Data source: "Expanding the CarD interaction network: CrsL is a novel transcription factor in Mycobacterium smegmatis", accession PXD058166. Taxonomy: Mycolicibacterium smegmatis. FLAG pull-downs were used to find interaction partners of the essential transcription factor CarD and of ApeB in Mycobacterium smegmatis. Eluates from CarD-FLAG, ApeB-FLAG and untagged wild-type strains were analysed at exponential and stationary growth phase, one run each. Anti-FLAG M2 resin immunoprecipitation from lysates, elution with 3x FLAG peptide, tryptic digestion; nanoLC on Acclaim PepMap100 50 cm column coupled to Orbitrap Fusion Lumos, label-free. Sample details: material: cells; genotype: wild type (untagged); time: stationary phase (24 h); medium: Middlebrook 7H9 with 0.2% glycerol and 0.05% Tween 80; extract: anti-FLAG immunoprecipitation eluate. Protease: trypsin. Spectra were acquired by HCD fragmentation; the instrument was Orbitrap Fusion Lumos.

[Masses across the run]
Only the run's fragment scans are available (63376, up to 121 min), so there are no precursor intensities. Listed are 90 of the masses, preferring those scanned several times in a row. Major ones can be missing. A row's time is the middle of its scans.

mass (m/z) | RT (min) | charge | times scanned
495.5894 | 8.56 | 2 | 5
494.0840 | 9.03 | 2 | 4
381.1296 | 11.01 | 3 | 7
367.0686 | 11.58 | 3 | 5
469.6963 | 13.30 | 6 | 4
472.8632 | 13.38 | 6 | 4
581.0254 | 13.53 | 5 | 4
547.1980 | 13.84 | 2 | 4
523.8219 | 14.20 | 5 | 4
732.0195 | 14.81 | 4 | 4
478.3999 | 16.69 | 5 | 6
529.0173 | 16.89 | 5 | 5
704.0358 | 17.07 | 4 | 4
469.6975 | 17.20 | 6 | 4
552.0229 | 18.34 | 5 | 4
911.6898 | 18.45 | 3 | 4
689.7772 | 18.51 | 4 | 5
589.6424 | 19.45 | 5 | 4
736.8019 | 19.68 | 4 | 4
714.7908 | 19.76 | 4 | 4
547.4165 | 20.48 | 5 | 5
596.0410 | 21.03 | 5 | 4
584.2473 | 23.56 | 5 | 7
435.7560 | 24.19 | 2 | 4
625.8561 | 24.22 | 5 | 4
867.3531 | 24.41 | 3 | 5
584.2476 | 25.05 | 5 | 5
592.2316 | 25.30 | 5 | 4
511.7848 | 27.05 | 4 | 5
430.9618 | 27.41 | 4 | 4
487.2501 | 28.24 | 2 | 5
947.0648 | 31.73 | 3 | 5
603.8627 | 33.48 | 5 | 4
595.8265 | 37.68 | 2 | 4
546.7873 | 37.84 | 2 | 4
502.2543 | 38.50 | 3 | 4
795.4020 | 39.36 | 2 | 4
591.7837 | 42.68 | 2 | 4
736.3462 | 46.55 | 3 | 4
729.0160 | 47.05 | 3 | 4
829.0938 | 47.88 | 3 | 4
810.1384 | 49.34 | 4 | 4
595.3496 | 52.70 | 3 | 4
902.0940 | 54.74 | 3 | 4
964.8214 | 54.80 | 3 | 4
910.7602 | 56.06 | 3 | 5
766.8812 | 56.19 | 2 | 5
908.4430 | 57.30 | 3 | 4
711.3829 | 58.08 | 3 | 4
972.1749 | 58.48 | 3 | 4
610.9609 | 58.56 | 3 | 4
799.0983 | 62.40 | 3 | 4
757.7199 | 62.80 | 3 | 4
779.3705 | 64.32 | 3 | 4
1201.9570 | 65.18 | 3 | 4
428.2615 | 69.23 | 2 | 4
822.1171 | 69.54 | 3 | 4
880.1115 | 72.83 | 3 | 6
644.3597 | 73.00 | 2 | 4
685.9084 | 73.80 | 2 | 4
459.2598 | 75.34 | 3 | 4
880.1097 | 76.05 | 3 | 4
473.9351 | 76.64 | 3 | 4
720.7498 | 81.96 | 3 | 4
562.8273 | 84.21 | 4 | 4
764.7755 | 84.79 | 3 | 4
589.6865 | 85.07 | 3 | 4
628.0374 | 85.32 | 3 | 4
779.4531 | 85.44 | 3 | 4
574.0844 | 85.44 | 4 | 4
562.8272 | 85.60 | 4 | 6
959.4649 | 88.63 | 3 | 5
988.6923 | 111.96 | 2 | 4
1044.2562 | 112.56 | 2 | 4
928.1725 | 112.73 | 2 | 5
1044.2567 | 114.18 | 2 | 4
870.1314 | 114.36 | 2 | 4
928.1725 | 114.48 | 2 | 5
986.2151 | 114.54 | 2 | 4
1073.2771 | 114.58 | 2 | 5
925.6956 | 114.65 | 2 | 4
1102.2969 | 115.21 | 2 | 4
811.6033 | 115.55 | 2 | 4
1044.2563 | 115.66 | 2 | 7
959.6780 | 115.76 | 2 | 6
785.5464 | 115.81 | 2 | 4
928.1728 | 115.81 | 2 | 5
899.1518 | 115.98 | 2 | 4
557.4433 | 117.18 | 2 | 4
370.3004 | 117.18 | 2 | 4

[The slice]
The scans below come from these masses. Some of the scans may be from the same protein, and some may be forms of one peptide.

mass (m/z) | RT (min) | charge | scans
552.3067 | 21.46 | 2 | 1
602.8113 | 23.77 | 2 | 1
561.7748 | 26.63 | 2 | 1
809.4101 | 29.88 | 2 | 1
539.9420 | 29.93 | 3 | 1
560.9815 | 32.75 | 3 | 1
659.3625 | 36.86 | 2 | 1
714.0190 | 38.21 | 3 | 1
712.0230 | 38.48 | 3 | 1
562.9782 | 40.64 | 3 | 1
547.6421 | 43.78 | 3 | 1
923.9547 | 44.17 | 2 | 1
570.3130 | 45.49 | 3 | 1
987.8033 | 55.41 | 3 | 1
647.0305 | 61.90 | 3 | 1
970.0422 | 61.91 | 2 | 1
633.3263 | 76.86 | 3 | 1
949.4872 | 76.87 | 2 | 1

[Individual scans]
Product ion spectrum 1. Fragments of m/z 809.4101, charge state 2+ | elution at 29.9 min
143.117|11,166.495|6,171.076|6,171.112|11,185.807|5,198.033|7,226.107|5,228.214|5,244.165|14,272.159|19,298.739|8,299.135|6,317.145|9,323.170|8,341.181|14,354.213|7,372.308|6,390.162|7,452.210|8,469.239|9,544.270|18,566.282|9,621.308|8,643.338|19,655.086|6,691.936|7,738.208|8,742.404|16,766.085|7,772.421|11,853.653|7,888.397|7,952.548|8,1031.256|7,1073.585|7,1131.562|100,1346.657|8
Putative IDs:
1) GITSQPEYVVGDQPK, very strong, 99%
From: Uncharacterized protein (MSMEG_6081, A0R565)
Labelled peaks: 244.17 = y(2); 544.27 = y(5); 643.34 = y(6); 742.40 = y(7); 566.28 = y(10)^2; 1346.66 = y(12); 171.11 = b(2); 272.16 = b(3); 1131.56 = b(11); 354.21 = y(3)-18; 621.31 = y(11)-18^2; 341.18 = b(4)-18; 469.24 = b(5)-18; 143.12 = a(2); 299.14 = internal TSQ-18; 317.15 = internal TSQ; 390.16 = internal PEY

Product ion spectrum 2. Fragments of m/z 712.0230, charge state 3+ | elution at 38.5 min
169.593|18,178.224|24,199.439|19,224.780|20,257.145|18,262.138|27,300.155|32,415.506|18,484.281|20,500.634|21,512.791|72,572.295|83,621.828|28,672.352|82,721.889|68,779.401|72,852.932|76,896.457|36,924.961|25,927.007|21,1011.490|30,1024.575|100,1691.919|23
Putative IDs:
1) LGDGSFDVTVPAGVSTQRGDR, strong, 90%
From: Trehalose import ATP-binding protein SugC (MSMEG_3269, A0QXE2)
Labelled peaks: 572.30 = y(11)^2; 621.83 = y(12)^2; 672.35 = y(13)^2; 721.89 = y(14)^2; 779.40 = y(15)^2; 852.93 = y(16)^2; 896.46 = y(17)^2; 924.96 = y(18)^2

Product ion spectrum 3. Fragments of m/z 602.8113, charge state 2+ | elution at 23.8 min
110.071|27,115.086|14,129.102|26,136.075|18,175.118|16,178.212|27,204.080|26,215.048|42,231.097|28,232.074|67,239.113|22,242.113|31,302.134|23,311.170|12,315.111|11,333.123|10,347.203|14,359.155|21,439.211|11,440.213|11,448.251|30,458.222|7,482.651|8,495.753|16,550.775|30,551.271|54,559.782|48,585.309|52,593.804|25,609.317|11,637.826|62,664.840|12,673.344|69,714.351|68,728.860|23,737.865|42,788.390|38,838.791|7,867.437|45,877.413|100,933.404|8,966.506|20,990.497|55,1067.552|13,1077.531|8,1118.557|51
Putative IDs:
1) HTVPYIMSTR, moderate, 80%
From: Alpha-(1->3)-arabinofuranosyltransferase (aftC, A0QW28), if the peptide is right
Labelled peaks: 175.12 = y(1); 867.44 = y(7); 966.51 = y(8); 1067.55 = y(9); 239.11 = b(2); 593.80 = precursor-18^2; 110.07 = H immonium; 136.08 = Y immonium
Likely co-fragmented peptide: AC(cam)TEAGVQIYEHTTAR (3+), giving 232.07 = b(2); 333.12 = b(3); 347.20 = y(3); 448.25 = y(4); 585.31 = y(5); 714.35 = y(6); 877.41 = y(7); 990.50 = y(8); 1118.56 = y(9)

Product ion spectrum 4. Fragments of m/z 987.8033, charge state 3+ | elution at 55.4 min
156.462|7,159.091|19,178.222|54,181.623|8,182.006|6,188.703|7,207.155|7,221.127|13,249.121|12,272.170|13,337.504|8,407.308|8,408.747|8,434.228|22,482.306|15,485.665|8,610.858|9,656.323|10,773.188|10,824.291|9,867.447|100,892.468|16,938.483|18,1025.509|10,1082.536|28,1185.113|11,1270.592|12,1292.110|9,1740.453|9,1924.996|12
Putative IDs:
1) TFNPGEQVTTEVTWTGMGSAPQC(cam)PLPR, strong, 90%
From: Uncharacterized protein (MSMEG_6081, A0R565)
Labelled peaks: 272.17 = y(2); 482.31 = y(4); 867.45 = y(7); 434.23 = y(7)^2; 938.48 = y(8); 1025.51 = y(9); 1082.54 = y(10); 1270.59 = y(12); 249.12 = b(2); 221.13 = a(2); 159.09 = W immonium

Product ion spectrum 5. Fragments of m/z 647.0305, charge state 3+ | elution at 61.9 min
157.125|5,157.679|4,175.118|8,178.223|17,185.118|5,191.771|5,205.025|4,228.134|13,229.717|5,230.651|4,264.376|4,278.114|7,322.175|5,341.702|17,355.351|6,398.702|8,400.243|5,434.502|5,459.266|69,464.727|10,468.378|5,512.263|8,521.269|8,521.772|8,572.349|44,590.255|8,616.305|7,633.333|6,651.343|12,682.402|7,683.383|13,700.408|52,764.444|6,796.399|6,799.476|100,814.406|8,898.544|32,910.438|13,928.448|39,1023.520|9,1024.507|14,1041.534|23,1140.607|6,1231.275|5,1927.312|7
Putative IDs:
1) QPIGPGTYNLVVQLGNLR, very strong, 99%
From: Uncharacterized protein (MSMEG_6081, A0R565)
Labelled peaks: 175.12 = y(1); 459.27 = y(4); 572.35 = y(5); 700.41 = y(6); 799.48 = y(7); 400.24 = y(7)^2; 898.54 = y(8); 651.34 = b(7); 814.41 = b(8); 928.45 = b(9); 1041.53 = b(10); 1140.61 = b(11); 683.38 = y(6)-17; 322.18 = b(3)-17; 633.33 = b(7)-18; 796.40 = b(8)-18; 910.44 = b(9)-18; 1023.52 = b(10)-18; 1024.51 = b(10)-17; 228.13 = internal NL; 278.11 = internal YN

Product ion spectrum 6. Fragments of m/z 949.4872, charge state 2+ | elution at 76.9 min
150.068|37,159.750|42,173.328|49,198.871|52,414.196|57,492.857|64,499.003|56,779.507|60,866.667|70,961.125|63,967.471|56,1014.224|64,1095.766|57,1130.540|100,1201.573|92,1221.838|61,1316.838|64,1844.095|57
Putative IDs:
1) DVGAAVLAAYVYSLDNTR, weak, 60%
From: Uncharacterized protein (MSMEG_6081, A0R565), if the peptide is right
Labelled peaks: 967.47 = y(8); 1130.54 = y(9); 1201.57 = y(10); 414.20 = b(5)

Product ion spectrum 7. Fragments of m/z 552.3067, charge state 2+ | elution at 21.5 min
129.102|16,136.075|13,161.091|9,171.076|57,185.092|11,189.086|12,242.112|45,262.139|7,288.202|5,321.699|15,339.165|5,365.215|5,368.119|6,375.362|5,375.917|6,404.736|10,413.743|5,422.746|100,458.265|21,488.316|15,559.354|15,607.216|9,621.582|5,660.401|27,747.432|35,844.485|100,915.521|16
Putative IDs:
1) TSAPSTATVLR, very strong, 99%
From: Alpha-(1->3)-arabinofuranosyltransferase (aftC, A0QW28)
Labelled peaks: 288.20 = y(2); 488.32 = y(4); 559.35 = y(5); 660.40 = y(6); 747.43 = y(7); 844.49 = y(8); 422.75 = y(8)^2; 915.52 = y(9); 458.27 = y(9)^2; 189.09 = b(2); 321.70 = y(6)-18^2; 365.22 = y(7)-18^2; 413.74 = y(8)-18^2; 171.08 = b(2)-18; 242.11 = b(3)-18; 339.17 = b(4)-18; 161.09 = a(2); 185.09 = internal PS

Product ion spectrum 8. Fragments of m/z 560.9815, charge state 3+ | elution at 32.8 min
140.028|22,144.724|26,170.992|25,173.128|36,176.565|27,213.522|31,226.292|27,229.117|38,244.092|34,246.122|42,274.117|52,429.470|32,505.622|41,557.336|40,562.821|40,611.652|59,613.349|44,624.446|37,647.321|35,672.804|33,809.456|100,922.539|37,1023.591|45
Putative IDs:
1) IDQVTTTLGINHLQK, strong, 90%
From: Trehalose import ATP-binding protein SugC (MSMEG_3269, A0QXE2)
Labelled peaks: 809.46 = y(7); 922.54 = y(8); 1023.59 = y(9); 562.82 = y(10)^2; 613.35 = y(11)^2; 229.12 = b(2)

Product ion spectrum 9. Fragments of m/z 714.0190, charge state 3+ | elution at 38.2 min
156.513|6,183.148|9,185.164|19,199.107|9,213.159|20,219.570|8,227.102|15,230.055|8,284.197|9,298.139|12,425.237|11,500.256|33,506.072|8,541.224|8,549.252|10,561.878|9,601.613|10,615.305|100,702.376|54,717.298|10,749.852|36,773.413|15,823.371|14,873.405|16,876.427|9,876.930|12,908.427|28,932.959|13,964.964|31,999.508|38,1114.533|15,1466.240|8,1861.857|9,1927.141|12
Putative IDs:
1) ASSPASSEPIVDPEAPITSER, strong, 90%
From: Iron permease FTR1 (MSMEI_5269, I7G7L6)
Labelled peaks: 702.38 = y(6); 773.41 = y(7); 999.51 = y(9); 500.26 = y(9)^2; 1114.53 = y(10); 717.30 = b(8); 549.25 = y(10)-17^2; 298.14 = internal PEA; 425.24 = internal PIVD

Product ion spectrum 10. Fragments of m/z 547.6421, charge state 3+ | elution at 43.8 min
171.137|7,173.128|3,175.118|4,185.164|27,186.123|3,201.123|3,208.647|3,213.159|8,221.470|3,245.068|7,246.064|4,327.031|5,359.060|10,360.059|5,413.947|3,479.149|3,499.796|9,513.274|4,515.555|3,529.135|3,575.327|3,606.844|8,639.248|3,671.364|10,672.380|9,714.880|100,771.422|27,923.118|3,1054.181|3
Putative IDs:
1) VLSEVDRVAPTWLR, very strong, 99%
From: Membrane-associated serine protease (MSMEI_6024, I7GFH5)
Labelled peaks: 175.12 = y(1); 575.33 = y(4); 672.38 = y(5); 499.80 = y(8)^2; 606.84 = y(10)^2; 671.36 = y(11)^2; 714.88 = y(12)^2; 771.42 = y(13)^2; 213.16 = b(2); 185.16 = a(2); 173.13 = internal LS-28; 201.12 = internal LS

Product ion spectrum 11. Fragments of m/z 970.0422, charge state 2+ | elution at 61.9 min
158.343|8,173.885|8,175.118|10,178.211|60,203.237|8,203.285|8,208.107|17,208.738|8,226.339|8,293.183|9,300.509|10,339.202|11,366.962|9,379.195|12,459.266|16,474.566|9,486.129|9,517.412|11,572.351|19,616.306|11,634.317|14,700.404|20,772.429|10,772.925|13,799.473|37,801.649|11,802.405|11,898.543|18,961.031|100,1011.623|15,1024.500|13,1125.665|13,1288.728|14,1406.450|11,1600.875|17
The same neutral mass as scan 5, in a different charge state and at about the same time. The peaks in common include scan 5's y(1), y(4), y(5), y(6), y(7) and y(8).
Putative IDs:
1) QPIGPGTYNLVVQLGNLR, very strong, 99%
From: Uncharacterized protein (MSMEG_6081, A0R565)
Labelled peaks: 175.12 = y(1); 459.27 = y(4); 572.35 = y(5); 700.40 = y(6); 799.47 = y(7); 898.54 = y(8); 1011.62 = y(9); 1125.67 = y(10); 1288.73 = y(11); 772.43 = y(14)^2; 1600.88 = y(15); 339.20 = b(3); 208.11 = b(2)-18; 379.20 = b(4)-17; 634.32 = b(7)-17; 1024.50 = b(10)-17; 961.03 = precursor-18^2; 772.93 = y(14)^2 13C

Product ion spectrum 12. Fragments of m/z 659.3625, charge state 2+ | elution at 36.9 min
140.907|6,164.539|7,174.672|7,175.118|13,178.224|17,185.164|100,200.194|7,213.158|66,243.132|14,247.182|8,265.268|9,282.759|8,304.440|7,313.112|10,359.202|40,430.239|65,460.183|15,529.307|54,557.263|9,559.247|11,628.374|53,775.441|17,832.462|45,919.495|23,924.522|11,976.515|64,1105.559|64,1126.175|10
Putative IDs:
1) VLEGSGFVVAPSR, very strong, 99%
From: Membrane-associated serine protease (MSMEI_6024, I7GFH5)
Labelled peaks: 175.12 = y(1); 359.20 = y(3); 430.24 = y(4); 529.31 = y(5); 628.37 = y(6); 775.44 = y(7); 832.46 = y(8); 919.50 = y(9); 976.52 = y(10); 1105.56 = y(11); 213.16 = b(2); 185.16 = a(2); 243.13 = internal LE

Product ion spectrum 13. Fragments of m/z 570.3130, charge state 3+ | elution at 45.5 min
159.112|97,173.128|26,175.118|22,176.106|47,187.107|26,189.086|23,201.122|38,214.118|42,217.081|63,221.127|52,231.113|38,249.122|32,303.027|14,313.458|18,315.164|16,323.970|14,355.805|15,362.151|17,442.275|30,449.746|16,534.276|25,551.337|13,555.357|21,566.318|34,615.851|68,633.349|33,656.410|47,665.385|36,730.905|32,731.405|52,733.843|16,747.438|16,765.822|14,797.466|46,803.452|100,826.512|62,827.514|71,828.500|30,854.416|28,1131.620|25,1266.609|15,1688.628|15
Putative IDs:
1) FTMVVTNIGLVAC(cam)KR, very strong, 99%
From: Uncharacterized protein (MSMEG_6081, A0R565)
Labelled peaks: 175.12 = y(1); 534.28 = y(4); 633.35 = y(5); 803.45 = y(7); 1131.62 = y(10); 566.32 = y(10)^2; 615.85 = y(11)^2; 665.39 = y(12)^2; 730.91 = y(13)^2; 249.12 = b(2); 231.11 = b(2)-18; 362.15 = b(3)-18; 221.13 = a(2); 315.16 = internal VTN; 731.41 = y(13)^2 13C
Likely co-fragmented peptide: GGVVGLTLPVAR (2+), giving 214.12 = b(3); 442.28 = y(4); 555.36 = y(5); 656.41 = y(6); 826.51 = y(8)

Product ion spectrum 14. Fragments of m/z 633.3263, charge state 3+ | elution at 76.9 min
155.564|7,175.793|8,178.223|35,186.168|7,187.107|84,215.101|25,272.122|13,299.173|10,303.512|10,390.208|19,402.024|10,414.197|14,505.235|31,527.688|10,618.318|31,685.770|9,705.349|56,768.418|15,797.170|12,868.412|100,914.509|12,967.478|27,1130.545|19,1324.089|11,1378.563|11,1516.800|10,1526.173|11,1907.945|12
Putative IDs:
1) DVGAAVLAAYVYSLDNTR, very strong, 99%
From: Uncharacterized protein (MSMEG_6081, A0R565)
Labelled peaks: 390.21 = y(3); 505.24 = y(4); 618.32 = y(5); 705.35 = y(6); 868.41 = y(7); 967.48 = y(8); 1130.55 = y(9); 215.10 = b(2); 272.12 = b(3); 414.20 = b(5); 768.42 = b(9); 187.11 = a(2)

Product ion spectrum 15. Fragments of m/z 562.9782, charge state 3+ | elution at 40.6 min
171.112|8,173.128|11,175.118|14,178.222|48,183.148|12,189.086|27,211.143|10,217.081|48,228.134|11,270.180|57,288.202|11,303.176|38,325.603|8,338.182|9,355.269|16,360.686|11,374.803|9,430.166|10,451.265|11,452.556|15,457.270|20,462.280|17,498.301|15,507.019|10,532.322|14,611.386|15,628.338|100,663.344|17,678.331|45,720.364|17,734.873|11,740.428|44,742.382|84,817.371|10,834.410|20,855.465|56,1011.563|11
Putative IDs:
1) VREIIELNGPDIYR, very strong, 99%
From: Membrane-associated serine protease (MSMEI_6024, I7GFH5)
Labelled peaks: 175.12 = y(1); 338.18 = y(2); 451.27 = y(3); 663.34 = y(5); 720.36 = y(6); 360.69 = y(6)^2; 834.41 = y(7); 498.30 = b(4); 611.39 = b(5); 740.43 = b(6)
Likely co-fragmented peptide: LGVINPLDQR (2+), giving 171.11 = b(2); 270.18 = b(3); 303.18 = y(2); 628.34 = y(5); 742.38 = y(6); 855.47 = y(7)

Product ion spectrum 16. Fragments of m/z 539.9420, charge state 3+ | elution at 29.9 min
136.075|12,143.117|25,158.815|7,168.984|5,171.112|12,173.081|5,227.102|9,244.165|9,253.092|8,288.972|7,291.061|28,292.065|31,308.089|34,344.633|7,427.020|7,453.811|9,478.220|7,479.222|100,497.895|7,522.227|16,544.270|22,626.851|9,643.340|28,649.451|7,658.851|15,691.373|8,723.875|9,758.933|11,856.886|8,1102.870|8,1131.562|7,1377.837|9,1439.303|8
The same neutral mass as scan 1, at another charge and at about the same time. The peaks in common include that scan's b(2), b(11), y(2), y(5) and y(6).
Putative IDs:
1) GITSQPEYVVGDQPK, strong, 90%
From: Uncharacterized protein (MSMEG_6081, A0R565)
Labelled peaks: 244.17 = y(2); 544.27 = y(5); 643.34 = y(6); 171.11 = b(2); 1131.56 = b(11); 143.12 = a(2); 136.08 = Y immonium

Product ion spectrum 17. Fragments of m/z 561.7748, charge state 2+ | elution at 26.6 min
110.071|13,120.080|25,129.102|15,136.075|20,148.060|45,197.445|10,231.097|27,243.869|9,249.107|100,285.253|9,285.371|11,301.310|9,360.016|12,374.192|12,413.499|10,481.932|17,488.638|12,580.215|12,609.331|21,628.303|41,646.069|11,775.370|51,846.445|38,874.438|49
Putative IDs:
1) LRDQDFVTE, very strong, 99%
From: Transmembrane protein (MSMEI_0821, I7G2I0)
Labelled peaks: 148.06 = y(1); 249.11 = y(2); 628.30 = b(5); 775.37 = b(6); 874.44 = b(7); 231.10 = y(2)-18; 846.45 = a(7); 120.08 = F immonium

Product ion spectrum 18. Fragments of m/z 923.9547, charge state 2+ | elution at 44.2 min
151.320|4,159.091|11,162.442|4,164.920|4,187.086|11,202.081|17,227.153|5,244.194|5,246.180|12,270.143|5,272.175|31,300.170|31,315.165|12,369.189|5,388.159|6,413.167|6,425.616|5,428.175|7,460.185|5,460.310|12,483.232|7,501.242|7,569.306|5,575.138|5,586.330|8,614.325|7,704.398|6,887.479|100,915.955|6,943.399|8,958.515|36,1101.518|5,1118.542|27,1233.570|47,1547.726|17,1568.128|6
Putative IDs:
1) LWSNLDC(cam)APSNETLVK, very strong, 99%
From: Uncharacterized protein (MSMEG_6081, A0R565)
Labelled peaks: 246.18 = y(2); 460.31 = y(4); 887.48 = y(8); 958.52 = y(9); 1118.54 = y(10); 1233.57 = y(11); 1547.73 = y(14); 300.17 = b(2); 501.24 = b(4); 614.33 = b(5); 1101.52 = y(10)-17; 369.19 = b(3)-18; 483.23 = b(4)-18; 943.40 = b(8)-17; 272.18 = a(2); 586.33 = a(5); 202.08 = internal SN; 315.17 = internal SNL; 388.16 = internal WSN; 428.18 = internal PSNE; 460.19 = internal LDC(cam)A; 159.09 = W immonium

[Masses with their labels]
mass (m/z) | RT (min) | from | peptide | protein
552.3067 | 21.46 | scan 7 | TSAPSTATVLR | aftC
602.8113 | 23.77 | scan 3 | HTVPYIMSTR (uncertain) | aftC, if the peptide is right
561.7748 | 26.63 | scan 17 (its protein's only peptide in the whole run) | LRDQDFVTE | Transmembrane protein (I7G2I0) (rests on one peptide)
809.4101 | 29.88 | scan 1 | GITSQPEYVVGDQPK | Uncharacterized protein (A0R565)
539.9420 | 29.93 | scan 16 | GITSQPEYVVGDQPK | Uncharacterized protein (A0R565)
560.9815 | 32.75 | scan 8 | IDQVTTTLGINHLQK | Trehalose import ATP-binding protein SugC (A0QXE2)
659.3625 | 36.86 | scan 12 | VLEGSGFVVAPSR | Membrane-associated serine protease (I7GFH5)
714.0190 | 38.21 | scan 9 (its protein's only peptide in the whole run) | ASSPASSEPIVDPEAPITSER | Iron permease FTR1 (I7G7L6) (rests on one peptide)
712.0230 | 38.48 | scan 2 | LGDGSFDVTVPAGVSTQRGDR | Trehalose import ATP-binding protein SugC (A0QXE2)
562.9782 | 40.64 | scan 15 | VREIIELNGPDIYR | Membrane-associated serine protease (I7GFH5)
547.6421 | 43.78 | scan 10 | VLSEVDRVAPTWLR | Membrane-associated serine protease (I7GFH5)
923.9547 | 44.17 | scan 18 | LWSNLDC(cam)APSNETLVK | Uncharacterized protein (A0R565)
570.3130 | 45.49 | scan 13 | FTMVVTNIGLVAC(cam)KR | Uncharacterized protein (A0R565)
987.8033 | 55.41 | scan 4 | TFNPGEQVTTEVTWTGMGSAPQC(cam)PLPR | Uncharacterized protein (A0R565)
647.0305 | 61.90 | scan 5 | QPIGPGTYNLVVQLGNLR | Uncharacterized protein (A0R565)
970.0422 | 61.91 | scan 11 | QPIGPGTYNLVVQLGNLR | Uncharacterized protein (A0R565)
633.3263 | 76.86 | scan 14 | DVGAAVLAAYVYSLDNTR | Uncharacterized protein (A0R565)
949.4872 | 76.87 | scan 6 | DVGAAVLAAYVYSLDNTR (uncertain) | Uncharacterized protein (A0R565), if the peptide is right

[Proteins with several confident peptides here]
- Scans 1, 4, 5, 11, 13, 14, 16 and 18: 6 peptides of Uncharacterized protein (MSMEG_6081, A0R565). These scans cover residues 119-227 of its 261 residues. Scan 6 may belong here too.
- Scans 2 and 8: 2 peptides of Trehalose import ATP-binding protein SugC (MSMEG_3269, A0QXE2). These scans cover residues 117-131 and 256-276 of its 369 residues.
- Scans 10, 12 and 15: 3 peptides of Membrane-associated serine protease (MSMEI_6024, I7GFH5). These scans cover residues 140-153, 216-228 and 308-321 of its 396 residues.